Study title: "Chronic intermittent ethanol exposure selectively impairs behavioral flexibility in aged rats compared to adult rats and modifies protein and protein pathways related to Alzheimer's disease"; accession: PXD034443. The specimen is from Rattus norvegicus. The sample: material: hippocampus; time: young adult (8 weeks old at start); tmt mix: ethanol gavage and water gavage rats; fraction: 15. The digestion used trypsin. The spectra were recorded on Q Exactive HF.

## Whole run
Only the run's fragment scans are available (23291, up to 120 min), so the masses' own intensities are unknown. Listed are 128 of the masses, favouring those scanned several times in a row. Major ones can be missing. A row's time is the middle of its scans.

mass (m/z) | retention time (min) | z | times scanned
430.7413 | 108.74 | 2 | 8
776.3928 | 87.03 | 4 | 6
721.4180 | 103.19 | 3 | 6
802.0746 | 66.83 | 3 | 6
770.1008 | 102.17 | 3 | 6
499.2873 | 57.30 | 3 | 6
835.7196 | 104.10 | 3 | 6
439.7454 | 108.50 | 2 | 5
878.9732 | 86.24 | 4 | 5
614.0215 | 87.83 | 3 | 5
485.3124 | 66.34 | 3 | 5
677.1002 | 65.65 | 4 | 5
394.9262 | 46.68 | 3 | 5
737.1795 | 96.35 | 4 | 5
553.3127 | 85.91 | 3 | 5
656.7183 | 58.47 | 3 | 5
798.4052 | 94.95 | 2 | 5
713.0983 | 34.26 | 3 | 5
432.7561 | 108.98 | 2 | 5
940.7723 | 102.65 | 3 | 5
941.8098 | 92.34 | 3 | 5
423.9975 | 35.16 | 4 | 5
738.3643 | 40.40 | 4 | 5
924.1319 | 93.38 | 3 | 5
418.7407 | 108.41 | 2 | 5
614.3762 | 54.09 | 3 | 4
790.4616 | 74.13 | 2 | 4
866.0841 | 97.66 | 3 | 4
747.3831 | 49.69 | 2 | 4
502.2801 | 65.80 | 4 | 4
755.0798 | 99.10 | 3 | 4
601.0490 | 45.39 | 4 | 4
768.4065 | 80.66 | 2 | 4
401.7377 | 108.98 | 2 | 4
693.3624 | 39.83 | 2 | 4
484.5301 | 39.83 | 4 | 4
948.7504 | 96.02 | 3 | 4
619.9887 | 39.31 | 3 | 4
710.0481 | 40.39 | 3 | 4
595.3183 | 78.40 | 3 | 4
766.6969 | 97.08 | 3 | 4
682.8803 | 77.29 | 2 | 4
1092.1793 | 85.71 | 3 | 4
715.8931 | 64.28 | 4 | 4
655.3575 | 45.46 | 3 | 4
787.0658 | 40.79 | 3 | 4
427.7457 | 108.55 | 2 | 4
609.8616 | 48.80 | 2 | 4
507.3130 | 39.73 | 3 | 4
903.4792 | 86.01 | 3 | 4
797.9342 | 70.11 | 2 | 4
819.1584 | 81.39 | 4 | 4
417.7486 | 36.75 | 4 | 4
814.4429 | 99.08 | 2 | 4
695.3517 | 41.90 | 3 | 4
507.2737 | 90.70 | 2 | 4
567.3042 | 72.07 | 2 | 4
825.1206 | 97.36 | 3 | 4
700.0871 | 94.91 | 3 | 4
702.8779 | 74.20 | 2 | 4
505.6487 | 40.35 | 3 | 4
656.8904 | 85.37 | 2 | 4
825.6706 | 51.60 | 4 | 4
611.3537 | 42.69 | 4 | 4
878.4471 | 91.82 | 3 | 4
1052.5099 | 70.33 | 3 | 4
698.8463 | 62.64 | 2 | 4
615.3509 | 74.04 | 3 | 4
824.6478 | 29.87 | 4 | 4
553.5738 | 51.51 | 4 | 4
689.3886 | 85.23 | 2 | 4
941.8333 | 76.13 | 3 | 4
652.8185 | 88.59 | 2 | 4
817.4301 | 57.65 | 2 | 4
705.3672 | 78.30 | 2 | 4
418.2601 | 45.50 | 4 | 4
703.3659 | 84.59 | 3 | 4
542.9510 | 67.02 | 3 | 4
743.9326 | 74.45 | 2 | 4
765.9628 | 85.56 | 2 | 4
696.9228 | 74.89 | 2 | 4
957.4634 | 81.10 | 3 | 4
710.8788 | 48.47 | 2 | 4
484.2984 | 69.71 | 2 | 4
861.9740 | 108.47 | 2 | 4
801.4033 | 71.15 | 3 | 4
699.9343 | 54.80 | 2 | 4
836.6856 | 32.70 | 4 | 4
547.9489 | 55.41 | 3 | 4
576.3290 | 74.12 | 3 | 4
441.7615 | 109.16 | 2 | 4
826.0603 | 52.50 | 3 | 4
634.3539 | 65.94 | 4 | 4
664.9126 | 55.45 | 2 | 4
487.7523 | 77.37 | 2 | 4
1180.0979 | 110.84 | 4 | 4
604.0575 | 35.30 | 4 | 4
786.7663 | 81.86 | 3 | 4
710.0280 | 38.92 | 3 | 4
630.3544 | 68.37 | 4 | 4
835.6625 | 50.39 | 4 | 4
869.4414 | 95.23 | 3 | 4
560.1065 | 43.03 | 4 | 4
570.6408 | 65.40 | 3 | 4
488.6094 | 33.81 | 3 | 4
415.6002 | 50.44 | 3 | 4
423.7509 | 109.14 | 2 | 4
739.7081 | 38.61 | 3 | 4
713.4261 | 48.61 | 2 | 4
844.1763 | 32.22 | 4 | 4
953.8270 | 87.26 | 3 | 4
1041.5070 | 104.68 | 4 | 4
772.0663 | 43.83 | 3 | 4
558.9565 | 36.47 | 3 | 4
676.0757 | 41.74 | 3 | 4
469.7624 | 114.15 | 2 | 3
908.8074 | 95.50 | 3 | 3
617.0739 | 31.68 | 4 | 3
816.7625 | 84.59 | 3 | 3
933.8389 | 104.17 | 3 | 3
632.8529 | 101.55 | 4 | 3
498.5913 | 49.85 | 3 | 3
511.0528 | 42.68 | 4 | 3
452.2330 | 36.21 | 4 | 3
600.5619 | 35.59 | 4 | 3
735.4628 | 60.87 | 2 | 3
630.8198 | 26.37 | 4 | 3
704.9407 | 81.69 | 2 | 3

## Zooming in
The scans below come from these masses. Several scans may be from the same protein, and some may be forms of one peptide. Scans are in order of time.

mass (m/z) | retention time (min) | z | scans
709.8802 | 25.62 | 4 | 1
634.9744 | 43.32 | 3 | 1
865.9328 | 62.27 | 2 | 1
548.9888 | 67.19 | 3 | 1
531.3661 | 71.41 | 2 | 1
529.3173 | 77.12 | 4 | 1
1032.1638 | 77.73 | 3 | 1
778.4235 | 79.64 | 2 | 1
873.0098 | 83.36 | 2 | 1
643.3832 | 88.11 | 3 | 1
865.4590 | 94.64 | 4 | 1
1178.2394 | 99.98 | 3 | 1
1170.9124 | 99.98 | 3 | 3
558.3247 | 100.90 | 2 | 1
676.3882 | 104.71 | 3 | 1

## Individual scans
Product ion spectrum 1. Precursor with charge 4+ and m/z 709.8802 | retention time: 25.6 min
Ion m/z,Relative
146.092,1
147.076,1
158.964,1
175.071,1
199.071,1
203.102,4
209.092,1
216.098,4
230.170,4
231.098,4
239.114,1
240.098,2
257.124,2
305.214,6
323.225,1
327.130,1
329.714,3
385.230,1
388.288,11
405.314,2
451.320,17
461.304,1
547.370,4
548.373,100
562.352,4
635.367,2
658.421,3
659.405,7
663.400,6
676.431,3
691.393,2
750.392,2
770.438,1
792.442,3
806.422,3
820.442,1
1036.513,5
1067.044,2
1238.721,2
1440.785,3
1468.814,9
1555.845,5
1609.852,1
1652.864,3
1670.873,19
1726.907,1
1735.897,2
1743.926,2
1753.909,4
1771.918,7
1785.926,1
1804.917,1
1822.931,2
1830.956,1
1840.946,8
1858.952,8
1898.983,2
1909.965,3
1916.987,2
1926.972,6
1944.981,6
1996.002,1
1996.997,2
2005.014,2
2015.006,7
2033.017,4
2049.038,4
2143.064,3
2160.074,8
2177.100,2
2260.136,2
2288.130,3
Rank 1: (tmtpro)-ARAHTHTHTHTHTHTEQPK(tmtpro)
Confidence in the match: probable
Assigned peaks: 548.373 [y2]; 451.320 [y1]; 1858.952 [y13]; 1840.946 [y13-H2O]; 659.405 [y3-NH3]; 2015.006 [b15-NH3]; 305.214 [cleaved tag]; 203.102 [internal TE-CO]; 231.098 [internal TE]; 2288.130 [y17-NH3]; 2143.064 [b16-H2O]; 676.431 [y3]; 658.421 [y3-H2O]; 1996.997 [y14 13C]; 239.114 [internal HT]; 1996.002 [y14]

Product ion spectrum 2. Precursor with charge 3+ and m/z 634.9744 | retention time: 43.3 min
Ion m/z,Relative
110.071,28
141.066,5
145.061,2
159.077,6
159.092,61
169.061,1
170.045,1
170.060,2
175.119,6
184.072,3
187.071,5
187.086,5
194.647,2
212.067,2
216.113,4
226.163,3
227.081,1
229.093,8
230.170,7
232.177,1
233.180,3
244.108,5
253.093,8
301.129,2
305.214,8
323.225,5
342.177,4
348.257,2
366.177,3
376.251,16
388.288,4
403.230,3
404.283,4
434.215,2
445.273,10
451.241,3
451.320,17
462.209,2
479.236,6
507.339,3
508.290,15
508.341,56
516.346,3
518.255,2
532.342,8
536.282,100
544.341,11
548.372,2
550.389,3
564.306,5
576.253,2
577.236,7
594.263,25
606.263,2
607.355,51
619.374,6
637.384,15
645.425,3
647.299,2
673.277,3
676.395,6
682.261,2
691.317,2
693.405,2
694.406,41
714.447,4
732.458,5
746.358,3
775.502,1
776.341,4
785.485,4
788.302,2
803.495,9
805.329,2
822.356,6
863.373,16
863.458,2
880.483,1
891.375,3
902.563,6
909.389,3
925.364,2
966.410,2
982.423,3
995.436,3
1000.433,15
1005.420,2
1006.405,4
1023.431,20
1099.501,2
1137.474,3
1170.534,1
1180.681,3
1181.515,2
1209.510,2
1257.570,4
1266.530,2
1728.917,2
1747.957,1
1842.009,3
Rank 1: NNLHDPMSGGWGEGK(tmtpro)
Confidence in the match: confident
Assigned peaks: 159.092 [immonium W]; 508.341 [y2]; 694.406 [y4]; 110.071 [immonium H]; 594.263 [b5]; 1023.431 [b10]; 451.320 [y1]; 637.384 [y3]; 305.214 [cleaved tag]; 253.093 [internal HD]; 229.093 [b2]; 577.236 [b5-NH3]; 822.356 [b7]; 479.236 [b4]; 676.395 [y4-H2O]; 159.077 [internal GE-CO]; 619.374 [y3-H2O]; 187.071 [internal GE]; 244.108 [internal GW]; 342.177 [b3]; 216.113 [internal GW-CO]; 1006.405 [b10-NH3]; 366.177 [internal LHD]; 995.436 [a10]; 891.375 [b8-H2O]; 451.241 [a4]; 909.389 [b8]; 226.163 [y1 2+]; 1266.530 [b12]; 966.410 [b9]; 576.253 [b5-H2O]; 1209.510 [b11]; 212.067 [b2-NH3]; 805.329 [b7-NH3]; 691.317 [b6]; 1005.420 [b10-H2O]; 863.458 [y5-NH3]; 145.061 [internal SG]; 301.129 [internal GGW]; 1181.515 [a11]; 462.209 [b4-NH3]; 169.061 [internal GE-H2O]; 880.483 [y5]

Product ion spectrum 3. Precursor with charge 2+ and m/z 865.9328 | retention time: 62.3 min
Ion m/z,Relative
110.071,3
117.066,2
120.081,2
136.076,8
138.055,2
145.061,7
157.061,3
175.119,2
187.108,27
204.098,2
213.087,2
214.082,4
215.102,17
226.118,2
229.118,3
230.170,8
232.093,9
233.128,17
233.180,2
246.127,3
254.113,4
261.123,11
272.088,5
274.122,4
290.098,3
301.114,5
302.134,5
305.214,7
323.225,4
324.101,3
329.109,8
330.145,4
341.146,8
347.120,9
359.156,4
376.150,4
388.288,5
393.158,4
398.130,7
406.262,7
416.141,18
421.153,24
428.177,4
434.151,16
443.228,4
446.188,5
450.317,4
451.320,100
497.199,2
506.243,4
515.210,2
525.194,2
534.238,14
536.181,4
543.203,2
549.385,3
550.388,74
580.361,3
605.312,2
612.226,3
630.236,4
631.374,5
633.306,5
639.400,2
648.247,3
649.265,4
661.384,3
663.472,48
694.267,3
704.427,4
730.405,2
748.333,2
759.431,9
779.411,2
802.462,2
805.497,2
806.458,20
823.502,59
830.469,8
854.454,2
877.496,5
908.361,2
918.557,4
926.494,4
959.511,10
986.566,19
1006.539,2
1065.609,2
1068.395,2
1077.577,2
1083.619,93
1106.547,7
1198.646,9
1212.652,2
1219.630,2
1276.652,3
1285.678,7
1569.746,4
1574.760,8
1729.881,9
Rank 1: DVSGSSDPYC(cam)LVK(tmtpro)
Confidence in the match: confident
Assigned peaks: 451.320 [y1]; 1083.619 [y6]; 550.388 [y2]; 823.502 [y4]; 663.472 [y3]; 187.108 [a2]; 421.153 [internal PYC(cam)]; 986.566 [y5]; 215.102 [b2]; 233.128 [internal PY-CO]; 534.238 [internal PYC(cam)L]; 261.123 [internal PY]; 1198.646 [y7]; 347.120 [internal GSSD]; 232.093 [internal SGS]; 341.146 [b4-H2O]; 136.076 [immonium Y]; 145.061 [internal SG]; 305.214 [cleaved tag]; 1285.678 [y8]; 302.134 [b3]; 633.306 [internal PYC(cam)LV]; 446.188 [b5]; 272.088 [internal SSD-H2O]; 214.082 [internal SGS-H2O]; 274.122 [internal C(cam)L]; 630.236 [b7-H2O]; 376.150 [internal DPY]; 428.177 [b5-H2O]; 359.156 [b4]; 536.181 [internal DPYC(cam)]; 290.098 [internal SSD]; 324.101 [internal YC(cam)]; 246.127 [internal C(cam)L-CO]; 648.247 [b7]; 213.087 [internal DP]; 515.210 [b6-H2O]; 117.066 [internal SG-CO]; 908.361 [b9]; 1068.395 [b10]; 805.497 [y4-H2O]

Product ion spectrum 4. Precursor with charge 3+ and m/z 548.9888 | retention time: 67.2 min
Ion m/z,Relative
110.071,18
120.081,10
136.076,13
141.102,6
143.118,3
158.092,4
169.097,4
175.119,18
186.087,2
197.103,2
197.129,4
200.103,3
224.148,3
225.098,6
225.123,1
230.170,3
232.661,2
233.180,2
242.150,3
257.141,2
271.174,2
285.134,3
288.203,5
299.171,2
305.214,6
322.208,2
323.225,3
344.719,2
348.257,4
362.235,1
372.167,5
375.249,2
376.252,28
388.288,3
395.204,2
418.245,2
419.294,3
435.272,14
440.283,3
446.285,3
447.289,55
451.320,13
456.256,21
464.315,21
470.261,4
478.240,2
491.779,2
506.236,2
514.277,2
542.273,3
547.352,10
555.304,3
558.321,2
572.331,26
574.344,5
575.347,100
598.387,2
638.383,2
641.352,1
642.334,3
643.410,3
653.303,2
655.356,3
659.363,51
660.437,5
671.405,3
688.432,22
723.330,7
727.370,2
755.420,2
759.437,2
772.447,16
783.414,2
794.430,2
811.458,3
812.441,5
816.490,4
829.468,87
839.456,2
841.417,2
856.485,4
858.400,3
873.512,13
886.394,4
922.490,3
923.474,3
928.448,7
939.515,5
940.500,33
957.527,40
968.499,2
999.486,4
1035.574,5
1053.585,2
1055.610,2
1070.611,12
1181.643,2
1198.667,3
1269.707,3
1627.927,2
Rank 1: (tmtpro)-AAQLQGLSHFLR
Confidence in the match: confident
Assigned peaks: 575.347 [b3]; 829.468 [y7]; 447.289 [b2]; 659.363 [y5]; 957.527 [y8]; 940.500 [y8-NH3]; 376.252 [b1]; 572.331 [y4]; 688.432 [b4]; 175.119 [y1]; 110.071 [immonium H]; 772.447 [y6]; 435.272 [y3]; 873.512 [b6]; 1070.611 [y9]; 547.352 [a3]; 120.081 [immonium F]; 305.214 [cleaved tag]; 225.098 [internal SH]; 812.441 [y7-NH3]; 660.437 [a4]; 372.167 [internal SHF]; 288.203 [y2]; 939.515 [y8-H2O]; 470.261 [y8-H2O 2+]; 348.257 [a1]; 816.490 [b5]; 856.485 [b6-NH3]; 158.092 [y1-NH3]; 671.405 [b4-NH3]; 642.334 [y5-NH3]; 811.458 [y7-H2O]; 419.294 [a2]; 555.304 [y4-NH3]; 285.134 [internal HF]; 242.150 [internal QL]; 1269.707 [y11]; 1198.667 [y10]; 200.103 [internal AQ]; 1053.585 [y9-NH3]; 558.321 [b3-NH3]; 418.245 [y3-NH3]; 186.087 [internal QG]; 257.141 [internal HF-CO]; 1055.610 [b8-H2O]; 395.204 [internal GLSH]; 271.174 [y2-NH3]; 299.171 [internal LQG]; 197.103 [internal SH-CO]; 1181.643 [y10-NH3]; 755.420 [y6-NH3]; 641.352 [y5-H2O]

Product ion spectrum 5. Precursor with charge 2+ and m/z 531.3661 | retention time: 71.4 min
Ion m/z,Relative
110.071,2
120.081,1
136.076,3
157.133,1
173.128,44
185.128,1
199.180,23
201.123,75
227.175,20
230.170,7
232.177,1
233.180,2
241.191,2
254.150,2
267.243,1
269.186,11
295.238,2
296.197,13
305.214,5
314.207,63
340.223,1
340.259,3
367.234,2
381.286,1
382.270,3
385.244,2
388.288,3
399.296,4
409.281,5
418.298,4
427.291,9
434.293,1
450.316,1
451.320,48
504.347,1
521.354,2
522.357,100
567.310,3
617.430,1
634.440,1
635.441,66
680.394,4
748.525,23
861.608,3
Rank 1: SLLLLAK(tmtpro)
Confidence in the match: probable
Close rivals: SILLLAK(tmtpro) [unlikely]
Assigned peaks (first sequence): 522.357 [y2]; 201.123 [b2]; 635.441 [y3]; 314.207 [b3]; 451.320 [y1]; 173.128 [a2]; 748.525 [y4]; 199.180 [internal LL-CO]; 227.175 [internal LL]; 296.197 [b3-H2O]; 427.291 [b4]; 409.281 [b4-H2O]; 305.214 [cleaved tag]; 399.296 [a4]; 861.608 [y5]; 340.259 [internal LLL]; 157.133 [internal LA-CO]; 185.128 [internal LA]; 617.430 [y3-H2O]; 504.347 [y2-H2O]; 434.293 [y1-NH3]

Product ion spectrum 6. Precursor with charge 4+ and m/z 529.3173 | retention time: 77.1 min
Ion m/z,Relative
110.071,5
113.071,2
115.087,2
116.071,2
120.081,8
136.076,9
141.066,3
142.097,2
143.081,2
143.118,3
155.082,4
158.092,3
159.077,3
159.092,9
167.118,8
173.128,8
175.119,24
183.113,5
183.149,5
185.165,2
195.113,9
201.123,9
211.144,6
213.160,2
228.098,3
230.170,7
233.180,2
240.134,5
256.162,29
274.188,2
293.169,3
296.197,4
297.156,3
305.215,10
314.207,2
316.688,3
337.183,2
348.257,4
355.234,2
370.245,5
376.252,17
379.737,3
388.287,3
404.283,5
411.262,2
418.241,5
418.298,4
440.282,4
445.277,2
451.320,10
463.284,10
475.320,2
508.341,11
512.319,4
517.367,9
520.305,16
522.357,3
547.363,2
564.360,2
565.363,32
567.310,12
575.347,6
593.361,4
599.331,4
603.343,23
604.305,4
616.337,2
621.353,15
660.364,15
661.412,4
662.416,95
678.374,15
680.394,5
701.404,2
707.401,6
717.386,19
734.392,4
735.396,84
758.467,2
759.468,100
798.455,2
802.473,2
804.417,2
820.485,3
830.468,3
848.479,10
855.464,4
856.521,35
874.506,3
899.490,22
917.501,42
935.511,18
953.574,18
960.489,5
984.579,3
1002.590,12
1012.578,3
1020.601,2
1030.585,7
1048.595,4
Rank 1: (tmtpro)-ASGTGGLSLLPPPPGGK(tmtpro)
Confidence in the match: confident
Assigned peaks: 759.468 [y5]; 662.416 [y4]; 735.396 [b6]; 917.501 [b8-H2O]; 856.521 [y6]; 565.363 [y3]; 603.343 [b4-H2O]; 717.386 [b6-H2O]; 935.511 [b8]; 953.574 [y7]; 376.252 [b1]; 520.305 [b3]; 678.374 [b5]; 660.364 [b5-H2O]; 621.353 [b4]; 508.341 [y2]; 305.215 [cleaved tag]; 451.320 [y1]; 463.284 [b2]; 848.479 [b7]; 201.123 [internal LS]; 195.113 [internal PP]; 167.118 [internal PP-CO]; 173.128 [internal LS-CO]; 1030.585 [b9-H2O]; 211.144 [internal LP]; 707.401 [a6]; 183.113 [internal LS-H2O]; 183.149 [internal LP-CO]; 155.082 [internal PG]; 593.361 [a4]; 296.197 [internal LSL-H2O]; 348.257 [a1]; 1048.595 [b9]; 141.066 [internal GT-H2O]; 830.468 [b7-H2O]; 820.485 [a7]; 159.077 [internal GT]; 445.277 [b2-H2O]; 314.207 [internal LSL]; 1020.601 [a9]; 411.262 [internal SLLP]

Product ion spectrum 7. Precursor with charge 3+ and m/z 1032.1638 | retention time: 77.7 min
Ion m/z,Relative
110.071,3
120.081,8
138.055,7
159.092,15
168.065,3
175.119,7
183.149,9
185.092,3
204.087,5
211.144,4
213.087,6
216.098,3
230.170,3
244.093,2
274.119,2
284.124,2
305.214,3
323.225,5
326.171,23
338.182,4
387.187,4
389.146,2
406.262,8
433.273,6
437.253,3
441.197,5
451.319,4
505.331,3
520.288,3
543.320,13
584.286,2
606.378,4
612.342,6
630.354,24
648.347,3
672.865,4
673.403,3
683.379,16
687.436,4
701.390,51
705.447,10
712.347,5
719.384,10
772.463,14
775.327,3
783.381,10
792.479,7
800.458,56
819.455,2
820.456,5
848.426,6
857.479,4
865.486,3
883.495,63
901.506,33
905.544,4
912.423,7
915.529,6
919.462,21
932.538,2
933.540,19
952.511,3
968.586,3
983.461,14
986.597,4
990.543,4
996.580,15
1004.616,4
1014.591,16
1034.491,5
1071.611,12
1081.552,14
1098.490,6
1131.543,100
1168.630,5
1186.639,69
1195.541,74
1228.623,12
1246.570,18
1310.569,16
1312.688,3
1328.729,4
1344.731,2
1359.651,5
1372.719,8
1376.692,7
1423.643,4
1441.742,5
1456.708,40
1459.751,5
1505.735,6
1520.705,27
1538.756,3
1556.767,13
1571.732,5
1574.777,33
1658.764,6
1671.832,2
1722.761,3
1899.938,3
Rank 1: (tmtpro)-THSAVTLGDWSDPLDPDAEAQM(ox)VYR
Confidence in the match: confident
Assigned peaks: 1131.543 [y10-CH4SO]; 1195.541 [y10]; 1186.639 [b9]; 883.495 [b6-H2O]; 800.458 [b5]; 701.390 [b4]; 1456.708 [y13-CH4SO]; 901.506 [b6]; 1574.777 [b12]; 1520.705 [y13]; 630.354 [b3]; 326.171 [internal DPL]; 919.462 [y8-CH4SO]; 1246.570 [y11-CH4SO]; 683.379 [b4-H2O]; 1310.569 [y11]; 1014.591 [b7]; 159.092 [immonium W]; 996.580 [b7-H2O]; 983.461 [y8]; 772.463 [a5]; 543.320 [b2]; 1556.767 [b12-H2O]; 1071.611 [b8]; 719.384 [y6-CH4SO]; 783.381 [y6]; 183.149 [internal PL-CO]; 406.262 [b1]; 1372.719 [b10]; 175.119 [y1]; 912.423 [y7]; 848.426 [y7-CH4SO]; 612.342 [b3-H2O]; 1098.490 [y9]; 1658.764 [y15-CH4SO]; 213.087 [internal DP]; 1034.491 [y9-CH4SO]; 712.347 [y5]; 1441.742 [b11-H2O]; 1571.732 [y14-CH4SO]; 1459.751 [b11]; 441.197 [internal DPLD]; 1359.651 [y12-CH4SO]; 1168.630 [b9-H2O]; 211.144 [internal PL]; 338.182 [y2]; 1423.643 [y12]; 387.187 [internal TLGD]; 986.597 [a7]; 1899.938 [b15]; 185.092 [internal DP-CO]; 648.347 [y5-CH4SO]; 1722.761 [y15]; 110.071 [immonium H]; 437.253 [y3]; 305.214 [cleaved tag]; 520.288 [y4-CH4SO]; 584.286 [y4]; 274.119 [internal WS]; 389.146 [internal DWS]; 1671.832 [b13]; 284.124 [internal PDA]; 1344.731 [a10]

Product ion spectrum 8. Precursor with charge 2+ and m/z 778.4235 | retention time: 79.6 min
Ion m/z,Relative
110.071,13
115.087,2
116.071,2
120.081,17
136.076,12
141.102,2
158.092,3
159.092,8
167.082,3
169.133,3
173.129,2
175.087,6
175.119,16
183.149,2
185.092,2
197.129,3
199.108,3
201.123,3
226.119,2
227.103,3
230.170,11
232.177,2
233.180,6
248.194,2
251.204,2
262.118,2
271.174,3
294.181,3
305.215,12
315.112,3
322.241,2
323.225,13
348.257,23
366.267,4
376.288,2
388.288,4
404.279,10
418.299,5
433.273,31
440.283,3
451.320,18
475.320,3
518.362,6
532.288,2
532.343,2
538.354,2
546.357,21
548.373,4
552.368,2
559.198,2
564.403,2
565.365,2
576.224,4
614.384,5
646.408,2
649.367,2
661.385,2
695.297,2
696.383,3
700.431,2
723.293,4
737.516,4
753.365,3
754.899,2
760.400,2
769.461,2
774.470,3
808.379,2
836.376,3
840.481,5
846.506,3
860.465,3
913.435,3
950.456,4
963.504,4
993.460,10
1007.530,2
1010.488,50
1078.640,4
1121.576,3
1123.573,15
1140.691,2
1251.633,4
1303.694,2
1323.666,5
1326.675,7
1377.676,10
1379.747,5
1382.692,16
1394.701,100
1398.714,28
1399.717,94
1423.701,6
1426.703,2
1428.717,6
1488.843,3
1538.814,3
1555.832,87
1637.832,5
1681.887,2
Rank 1: (tmtpro)-QIPGC(cam)FNFLR
Confidence in the match: confident
Assigned peaks: 1555.832 [prec]; 1010.488 [y8]; 433.273 [b1]; 546.357 [b2]; 120.081 [immonium F]; 175.119 [y1]; 1123.573 [y9]; 305.215 [cleaved tag]; 993.460 [y8-NH3]; 518.362 [a2]; 723.293 [internal PGC(cam)FNF]; 576.224 [internal PGC(cam)FN]; 860.465 [b5]; 1121.576 [b7]; 913.435 [y7]; 271.174 [y2-NH3]; 158.092 [y1-NH3]; 696.383 [y5]; 315.112 [internal PGC(cam)]; 532.288 [y4-NH3]; 700.431 [b4]; 1007.530 [b6]

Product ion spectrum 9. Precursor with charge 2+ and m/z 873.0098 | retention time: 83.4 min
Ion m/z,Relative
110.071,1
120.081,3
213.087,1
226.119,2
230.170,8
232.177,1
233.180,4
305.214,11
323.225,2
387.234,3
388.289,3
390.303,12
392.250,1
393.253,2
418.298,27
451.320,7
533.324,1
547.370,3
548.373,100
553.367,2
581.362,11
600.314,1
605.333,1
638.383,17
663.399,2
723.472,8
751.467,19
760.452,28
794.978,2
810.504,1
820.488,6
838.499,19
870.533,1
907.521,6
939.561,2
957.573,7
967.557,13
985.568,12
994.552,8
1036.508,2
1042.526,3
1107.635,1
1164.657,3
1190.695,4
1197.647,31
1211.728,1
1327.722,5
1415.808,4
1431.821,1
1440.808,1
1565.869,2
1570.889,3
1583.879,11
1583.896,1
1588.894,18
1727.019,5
Rank 1: (tmtpro)-IYGISFPDPK(tmtpro)
Confidence in the match: confident
Assigned peaks: 548.373 [y2]; 1197.647 [b8]; 760.452 [y4]; 418.298 [b1]; 751.467 [b4]; 838.499 [b5]; 638.383 [b3]; 967.557 [b6-H2O]; 390.303 [a1]; 985.568 [b6]; 581.362 [b2]; 305.214 [cleaved tag]; 723.472 [a4]; 994.552 [y6]; 451.320 [y1]; 957.573 [a6]; 820.488 [b5-H2O]; 907.521 [y5]; 1327.722 [y9]; 1164.657 [y8]; 120.081 [immonium F]; 663.399 [y3]; 553.367 [a2]; 810.504 [a5]; 1107.635 [y7]; 213.087 [internal PD]

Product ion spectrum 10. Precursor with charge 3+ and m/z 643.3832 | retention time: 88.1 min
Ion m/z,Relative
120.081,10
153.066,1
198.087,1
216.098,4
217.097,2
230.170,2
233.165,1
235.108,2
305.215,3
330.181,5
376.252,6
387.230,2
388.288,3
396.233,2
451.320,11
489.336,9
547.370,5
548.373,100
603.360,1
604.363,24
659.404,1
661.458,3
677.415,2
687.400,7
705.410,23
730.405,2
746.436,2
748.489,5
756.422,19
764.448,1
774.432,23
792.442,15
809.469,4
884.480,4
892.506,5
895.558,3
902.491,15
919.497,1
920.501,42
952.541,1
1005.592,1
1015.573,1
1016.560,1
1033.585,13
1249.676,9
Rank 1: (tmtpro)-AIDTSQLFSIPK(tmtpro)
Confidence in the match: confident
Assigned peaks: 548.373 [y2]; 920.501 [b6]; 604.363 [b3]; 774.432 [b5-H2O]; 705.410 [b4]; 902.491 [b6-H2O]; 792.442 [b5]; 1033.585 [b7]; 451.320 [y1]; 120.081 [immonium F]; 1249.676 [b9-H2O]; 489.336 [b2]; 687.400 [b4-H2O]; 376.252 [b1]; 748.489 [y4]; 892.506 [a6]; 216.098 [internal SQ]; 305.215 [cleaved tag]; 661.458 [y3]; 895.558 [y5]; 677.415 [a4]; 217.097 [internal FS-H2O]; 235.108 [internal FS]; 1015.573 [b7-H2O]; 1005.592 [a7]; 198.087 [internal SQ-H2O]; 764.448 [a5]; 603.360 [y8-H2O 2+]; 1016.560 [b7-NH3]

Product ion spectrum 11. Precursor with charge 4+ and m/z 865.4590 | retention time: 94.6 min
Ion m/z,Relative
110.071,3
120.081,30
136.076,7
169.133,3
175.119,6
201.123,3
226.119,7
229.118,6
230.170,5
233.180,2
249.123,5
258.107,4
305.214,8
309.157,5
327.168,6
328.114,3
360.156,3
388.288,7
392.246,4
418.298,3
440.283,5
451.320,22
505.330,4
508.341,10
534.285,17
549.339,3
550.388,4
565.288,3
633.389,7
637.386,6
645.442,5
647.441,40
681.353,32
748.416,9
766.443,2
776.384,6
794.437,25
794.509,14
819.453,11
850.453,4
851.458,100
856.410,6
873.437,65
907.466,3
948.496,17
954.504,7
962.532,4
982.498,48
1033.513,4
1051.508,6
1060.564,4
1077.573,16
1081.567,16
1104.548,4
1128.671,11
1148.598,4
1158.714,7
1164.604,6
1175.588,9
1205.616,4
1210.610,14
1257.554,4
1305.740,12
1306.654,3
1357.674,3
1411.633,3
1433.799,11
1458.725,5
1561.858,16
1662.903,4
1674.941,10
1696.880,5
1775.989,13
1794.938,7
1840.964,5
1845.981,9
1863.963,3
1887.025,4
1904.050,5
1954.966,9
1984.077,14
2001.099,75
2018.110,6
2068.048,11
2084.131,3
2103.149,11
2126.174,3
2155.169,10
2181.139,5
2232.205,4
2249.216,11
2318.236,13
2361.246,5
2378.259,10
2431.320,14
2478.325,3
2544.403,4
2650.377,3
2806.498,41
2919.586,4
Rank 1: (tmtpro)-NDFLGMVEFTPQTLQQK(tmtpro)PPNGWFR
Confidence in the match: confident
Assigned peaks: 851.458 [b5]; 2001.099 [y14]; 873.437 [y7]; 982.498 [b6]; 681.353 [b3]; 120.081 [immonium F]; 794.437 [b4]; 534.285 [b2]; 1081.567 [b7]; 1561.858 [y10]; 1984.077 [y14-NH3]; 1210.610 [b8]; 1775.989 [y12]; 1305.740 [y8]; 2249.216 [y16]; 1433.799 [y9]; 1674.941 [y11]; 2378.259 [y17]; 305.214 [cleaved tag]; 226.119 [internal PQ]; 954.504 [a6]; 229.118 [internal VE]; 175.119 [y1]; 776.384 [y6]; 327.168 [internal TPQ]; 856.410 [y7-NH3]; 1458.725 [b10]; 1904.050 [y13]; 2361.246 [y17-NH3]; 249.123 [internal FT]; 309.157 [internal PPN]; 1887.025 [y13-NH3]; 2232.205 [y16-NH3]; 2084.131 [y15-H2O]; 201.123 [internal VE-CO]; 360.156 [internal MVE]; 1357.674 [b9]; 565.288 [y4]; 766.443 [a4]

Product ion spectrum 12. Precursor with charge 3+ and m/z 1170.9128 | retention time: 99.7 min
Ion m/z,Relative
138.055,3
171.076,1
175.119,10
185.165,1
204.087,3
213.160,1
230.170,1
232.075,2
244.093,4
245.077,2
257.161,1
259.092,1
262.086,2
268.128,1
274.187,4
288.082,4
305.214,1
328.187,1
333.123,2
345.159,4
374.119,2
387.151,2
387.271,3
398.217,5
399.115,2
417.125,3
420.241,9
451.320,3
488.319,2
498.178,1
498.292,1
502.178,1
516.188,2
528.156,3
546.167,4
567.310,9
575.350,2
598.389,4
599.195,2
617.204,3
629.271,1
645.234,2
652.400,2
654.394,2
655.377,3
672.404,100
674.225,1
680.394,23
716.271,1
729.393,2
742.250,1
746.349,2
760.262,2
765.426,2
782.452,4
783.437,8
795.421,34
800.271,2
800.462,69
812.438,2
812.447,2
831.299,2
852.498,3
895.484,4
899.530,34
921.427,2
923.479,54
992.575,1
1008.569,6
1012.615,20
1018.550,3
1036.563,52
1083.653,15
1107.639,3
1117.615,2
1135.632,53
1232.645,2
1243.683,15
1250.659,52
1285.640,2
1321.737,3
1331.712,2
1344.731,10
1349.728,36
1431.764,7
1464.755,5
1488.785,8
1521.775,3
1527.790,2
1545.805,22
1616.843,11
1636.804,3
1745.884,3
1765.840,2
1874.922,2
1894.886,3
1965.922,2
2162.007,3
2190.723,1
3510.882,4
Rank 1: (tmtpro)-DFLDQLVDVDGDEEAGGSTC(cam)ALVQPSTIVR
Confidence in the match: confident
Assigned peaks: 672.404 [y6]; 800.462 [y7]; 923.479 [b5]; 1135.632 [b7]; 1036.563 [b6]; 1250.659 [b8]; 1349.728 [b9]; 899.530 [y8]; 795.421 [b4]; 680.394 [b3]; 1545.805 [y15]; 1012.615 [y9]; 1243.683 [y11]; 1083.653 [y10]; 1616.843 [y16]; 1344.731 [y12]; 175.119 [y1]; 567.310 [b2]; 420.241 [b1]; 783.437 [y7-NH3]; 1488.785 [y14]; 1431.764 [y13]; 1008.569 [a6]; 1464.755 [b10]; 274.187 [y2]; 244.093 [internal DQ]; 288.082 [internal DGD]; 782.452 [y7-H2O]; 895.484 [a5]; 345.159 [internal C(cam)AL]; 655.377 [y6-NH3]; 1894.886 [b14]; 417.125 [internal DGDE]; 1636.804 [b12]; 1321.737 [a9]; 2162.007 [y21]; 1521.775 [b11]; 1018.550 [b6-H2O]; 1107.639 [a7]; 1745.884 [y17]; 387.271 [y3]; 1232.645 [b8-H2O]; 1117.615 [b7-H2O]; 333.123 [internal TC(cam)A]; 1765.840 [b13]; 488.319 [y4]; 1331.712 [b9-H2O]; 1965.922 [b15]; 245.077 [internal DE]; 575.350 [y5]; 232.075 [internal C(cam)A]; 652.400 [a3]; 1874.922 [y18]; 1527.790 [y15-H2O]; 262.086 [internal TC(cam)]; 387.151 [internal DVDG]; 374.119 [internal DEE]; 654.394 [y6-H2O]; 257.161 [y2-NH3]; 259.092 [internal EE]; 305.214 [cleaved tag]; 328.187 [internal LVD]; 185.165 [internal LV-CO]; 213.160 [internal LV]; 498.292 [internal PSTIV]

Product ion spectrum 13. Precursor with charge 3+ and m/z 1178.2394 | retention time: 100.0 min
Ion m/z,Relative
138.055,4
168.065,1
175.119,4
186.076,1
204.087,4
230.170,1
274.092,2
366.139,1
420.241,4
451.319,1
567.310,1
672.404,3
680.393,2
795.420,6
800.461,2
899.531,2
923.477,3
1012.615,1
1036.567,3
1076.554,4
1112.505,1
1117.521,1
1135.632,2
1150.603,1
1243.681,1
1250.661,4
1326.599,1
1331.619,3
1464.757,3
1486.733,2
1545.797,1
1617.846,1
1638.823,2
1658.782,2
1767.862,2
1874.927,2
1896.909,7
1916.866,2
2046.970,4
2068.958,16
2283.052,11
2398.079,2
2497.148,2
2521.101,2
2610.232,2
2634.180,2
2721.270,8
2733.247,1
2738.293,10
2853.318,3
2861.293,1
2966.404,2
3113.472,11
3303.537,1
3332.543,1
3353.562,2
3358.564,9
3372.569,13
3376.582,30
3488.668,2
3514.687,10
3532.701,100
Compared with scan 12, the neutral mass is about 21.98 Da heavier. Shared peaks include that scan's b10, y1, y6, y7, y8, y9, y11 and y15. Moved by the same mass: that scan's b14 to 1916.866, y18 to 1896.909.
Rank 1: (tmtpro)-DFLDQLVDVDGDEEAGGSTC(cam)ALVQPSTIVR + a sodium ion in place of a proton (+21.982 Da) (site open)
Confidence in the match: probable
Assigned peaks: 3532.701 [prec]; 2068.958 [y20]; 3113.472 [y29]; 2283.052 [y22]; 2738.293 [y26]; 3358.564 [b29]; 2721.270 [y26-NH3]; 1896.909 [y18]; 795.420 [b4]; 175.119 [y1]; 420.241 [b1]; 1250.661 [b8]; 923.477 [b5]; 672.404 [y6]; 2853.318 [y27]; 1464.757 [b10]; 1036.567 [b6]; 2398.079 [y23]; 800.461 [y7]; 2610.232 [y25]; 1135.632 [b7]; 680.393 [b3]; 2497.148 [y24]; 2966.404 [y28]; 1916.866 [b14]; 2634.180 [b22]; 2521.101 [b21]; 899.531 [y8]; 2733.247 [b23]; 2861.293 [b24]; 1012.615 [y9]; 1545.797 [y15]; 1243.681 [y11]; 567.310 [b2]

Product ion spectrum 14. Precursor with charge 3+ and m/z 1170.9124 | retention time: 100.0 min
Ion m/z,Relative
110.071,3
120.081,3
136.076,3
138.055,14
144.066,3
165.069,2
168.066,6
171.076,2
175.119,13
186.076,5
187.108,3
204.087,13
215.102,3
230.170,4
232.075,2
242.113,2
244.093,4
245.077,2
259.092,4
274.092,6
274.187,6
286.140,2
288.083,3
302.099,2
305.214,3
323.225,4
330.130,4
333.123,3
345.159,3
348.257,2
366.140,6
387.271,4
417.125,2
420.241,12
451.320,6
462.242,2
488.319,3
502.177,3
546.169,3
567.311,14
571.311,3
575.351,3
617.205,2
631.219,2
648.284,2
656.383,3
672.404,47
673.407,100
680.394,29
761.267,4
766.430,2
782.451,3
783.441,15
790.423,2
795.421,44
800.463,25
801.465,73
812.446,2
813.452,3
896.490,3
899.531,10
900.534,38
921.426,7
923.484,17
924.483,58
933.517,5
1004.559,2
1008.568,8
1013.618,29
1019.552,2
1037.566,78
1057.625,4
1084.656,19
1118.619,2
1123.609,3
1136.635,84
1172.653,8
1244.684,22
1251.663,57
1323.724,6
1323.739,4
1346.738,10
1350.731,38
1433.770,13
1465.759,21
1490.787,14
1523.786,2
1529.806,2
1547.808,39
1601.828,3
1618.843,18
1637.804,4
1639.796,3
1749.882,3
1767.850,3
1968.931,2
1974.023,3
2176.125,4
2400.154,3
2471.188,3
The same precursor as scan 12 and at about the same time. Recurring here: that scan's y1, y2, y3, y4, y5, y6, y7 and y8.
Rank 1: (tmtpro)-DFLDQLVDVDGDEEAGGSTC(cam)ALVQPSTIVR
Confidence in the match: probable
Assigned peaks: 672.404 [y6]; 795.421 [b4]; 680.394 [b3]; 800.463 [y7]; 923.484 [b5]; 783.441 [y7-NH3]; 567.311 [b2]; 175.119 [y1]; 420.241 [b1]; 899.531 [y8]; 274.187 [y2]; 387.271 [y3]; 330.130 [internal DVD]; 120.081 [immonium F]; 345.159 [internal C(cam)AL]; 575.351 [y5]; 488.319 [y4]; 333.123 [internal TC(cam)A]; 288.083 [internal DGD]; 305.214 [cleaved tag]; 782.451 [y7-H2O]; 417.125 [internal DGDE]; 286.140 [internal PST]; 302.099 [internal GDE]

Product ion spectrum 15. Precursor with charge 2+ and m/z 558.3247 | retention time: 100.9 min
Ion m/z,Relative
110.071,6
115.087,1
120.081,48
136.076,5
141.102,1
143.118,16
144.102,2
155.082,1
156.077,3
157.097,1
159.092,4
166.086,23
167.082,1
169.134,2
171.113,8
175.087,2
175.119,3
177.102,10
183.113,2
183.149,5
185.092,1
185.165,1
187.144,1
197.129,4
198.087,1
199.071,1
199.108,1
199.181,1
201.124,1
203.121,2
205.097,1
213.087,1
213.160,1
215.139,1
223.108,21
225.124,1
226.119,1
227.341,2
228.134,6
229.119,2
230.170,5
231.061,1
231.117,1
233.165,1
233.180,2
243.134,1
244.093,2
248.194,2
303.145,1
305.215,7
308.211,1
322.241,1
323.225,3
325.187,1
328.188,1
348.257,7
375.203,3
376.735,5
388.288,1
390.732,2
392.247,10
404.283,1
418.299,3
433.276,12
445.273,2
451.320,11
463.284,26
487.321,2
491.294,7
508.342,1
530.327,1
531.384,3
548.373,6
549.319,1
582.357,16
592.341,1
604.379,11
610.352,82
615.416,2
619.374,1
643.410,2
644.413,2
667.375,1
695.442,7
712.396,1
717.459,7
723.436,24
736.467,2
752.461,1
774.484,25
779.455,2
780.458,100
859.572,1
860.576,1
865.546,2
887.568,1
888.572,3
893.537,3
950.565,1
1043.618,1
Rank 1: (tmtpro)-SAFIGIGF
Confidence in the match: confident
Assigned peaks: 780.458 [b5]; 610.352 [b3]; 120.081 [immonium F]; 463.284 [b2]; 723.436 [b4]; 166.086 [y1]; 223.108 [y2]; 143.118 [internal IG-CO]; 582.357 [a3]; 392.247 [b1]; 171.113 [internal IG]; 695.442 [a4]; 305.215 [cleaved tag]; 228.134 [internal GIG]; 893.537 [b6]; 375.203 [y4-H2O]; 865.546 [a6]; 445.273 [b2-H2O]; 549.319 [prec-H2O 2+]; 752.461 [a5]; 205.097 [y2-H2O]; 950.565 [b7]; 592.341 [b3-H2O]

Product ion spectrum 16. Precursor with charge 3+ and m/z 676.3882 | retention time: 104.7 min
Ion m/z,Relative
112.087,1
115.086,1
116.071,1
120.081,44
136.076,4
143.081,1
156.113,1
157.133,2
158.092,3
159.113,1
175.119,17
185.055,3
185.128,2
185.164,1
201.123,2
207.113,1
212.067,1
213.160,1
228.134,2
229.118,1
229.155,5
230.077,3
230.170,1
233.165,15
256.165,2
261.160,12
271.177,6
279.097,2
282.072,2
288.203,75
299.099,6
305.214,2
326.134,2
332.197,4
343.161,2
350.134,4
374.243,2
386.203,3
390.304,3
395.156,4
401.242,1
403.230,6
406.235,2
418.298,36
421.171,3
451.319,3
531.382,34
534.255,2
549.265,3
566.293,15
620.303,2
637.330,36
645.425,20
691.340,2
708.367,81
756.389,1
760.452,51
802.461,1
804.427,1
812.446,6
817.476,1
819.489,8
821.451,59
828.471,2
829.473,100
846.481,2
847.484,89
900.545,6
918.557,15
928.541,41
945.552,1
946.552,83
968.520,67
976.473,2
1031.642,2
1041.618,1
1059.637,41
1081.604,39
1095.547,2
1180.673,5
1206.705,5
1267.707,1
Rank 1: (tmtpro)-LLNDSVLFLAAYDLR
Confidence in the match: confident
Assigned peaks: 829.473 [b5-H2O]; 847.484 [b5]; 946.552 [b6]; 708.367 [y6]; 288.203 [y2]; 968.520 [y8]; 821.451 [y7]; 760.452 [b4]; 120.081 [immonium F]; 928.541 [b6-H2O]; 1059.637 [b7]; 1081.604 [y9]; 637.330 [y5]; 418.298 [b1]; 531.382 [b2]; 645.425 [b3]; 175.119 [y1]; 233.165 [internal LF-CO]; 918.557 [a6]; 566.293 [y4]; 261.160 [internal LF]; 819.489 [a5]; 403.230 [y3]; 271.177 [y2-NH3]; 1206.705 [b8]; 1180.673 [y10]; 136.076 [immonium Y]; 350.134 [internal AYD]; 332.197 [internal FLA]; 158.092 [y1-NH3]; 421.171 [internal AAYD]; 390.304 [a1]; 230.077 [internal ND]; 549.265 [y4-NH3]; 386.203 [y3-NH3]; 185.128 [internal LA]; 343.161 [internal LND]; 305.214 [cleaved tag]; 201.123 [internal DL-CO]; 374.243 [internal LFL]; 279.097 [internal YD]; 157.133 [internal LA-CO]; 620.303 [y5-NH3]; 691.340 [y6-NH3]; 228.134 [internal LN]; 256.165 [internal LAA]; 1031.642 [a7]; 115.086 [internal AA-CO]; 229.118 [internal DL]; 1041.618 [b7-H2O]; 213.160 [internal VL]; 185.164 [internal VL-CO]; 143.081 [internal AA]; 1267.707 [y11]; 804.427 [y7-NH3]; 112.087 [immonium R-NH3]

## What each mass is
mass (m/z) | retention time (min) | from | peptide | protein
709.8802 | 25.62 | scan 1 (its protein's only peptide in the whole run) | (tmtpro)-ARAHTHTHTHTHTHTEQPK(tmtpro) | RCG45496 (A6JUA5) (rests on one peptide)
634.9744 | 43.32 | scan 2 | NNLHDPMSGGWGEGK(tmtpro) | Apbb1
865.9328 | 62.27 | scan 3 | DVSGSSDPYC(cam)LVK(tmtpro) | Rasal1
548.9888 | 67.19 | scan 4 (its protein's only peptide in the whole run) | (tmtpro)-AAQLQGLSHFLR | Aldh3b1 (rests on one peptide)
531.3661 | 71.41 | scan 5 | SLLLLAK(tmtpro) | Rasal1
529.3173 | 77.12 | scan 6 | (tmtpro)-ASGTGGLSLLPPPPGGK(tmtpro) | Necap1
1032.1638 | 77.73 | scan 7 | (tmtpro)-THSAVTLGDWSDPLDPDAEAQM(ox)VYR | Rasal1
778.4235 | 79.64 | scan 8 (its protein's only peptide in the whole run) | (tmtpro)-QIPGC(cam)FNFLR | Casp9 (rests on one peptide)
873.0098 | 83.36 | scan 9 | (tmtpro)-IYGISFPDPK(tmtpro) | Tars1
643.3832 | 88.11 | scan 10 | (tmtpro)-AIDTSQLFSIPK(tmtpro) | Pck2
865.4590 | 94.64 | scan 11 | (tmtpro)-NDFLGMVEFTPQTLQQK(tmtpro)PPNGWFR | Rasal1
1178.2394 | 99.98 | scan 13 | (tmtpro)-DFLDQLVDVDGDEEAGGSTC(cam)ALVQPSTIVR with a sodium ion in place of a proton (+21.982 Da); the site is not settled | Rasal1
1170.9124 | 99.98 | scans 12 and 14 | (tmtpro)-DFLDQLVDVDGDEEAGGSTC(cam)ALVQPSTIVR | Rasal1
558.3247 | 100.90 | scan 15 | (tmtpro)-SAFIGIGF | Necap1
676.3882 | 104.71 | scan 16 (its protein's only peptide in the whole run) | (tmtpro)-LLNDSVLFLAAYDLR | Tbcc (rests on one peptide)

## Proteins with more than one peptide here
- Scans 3, 5, 7, 11, 12, 13 and 14: 5 peptides of RAS protein activator like 1 (Rasal1, D3ZHY9). These scans cover residues 21-33, 209-232, 497-503, 539-568 and 707-731 of its 801 residues.
- Scans 6 and 15: 2 peptides of Adaptin ear-binding coat-associated protein 1 (Necap1, P69682). These scans cover residues 103-110 and 178-194 of its 277 residues.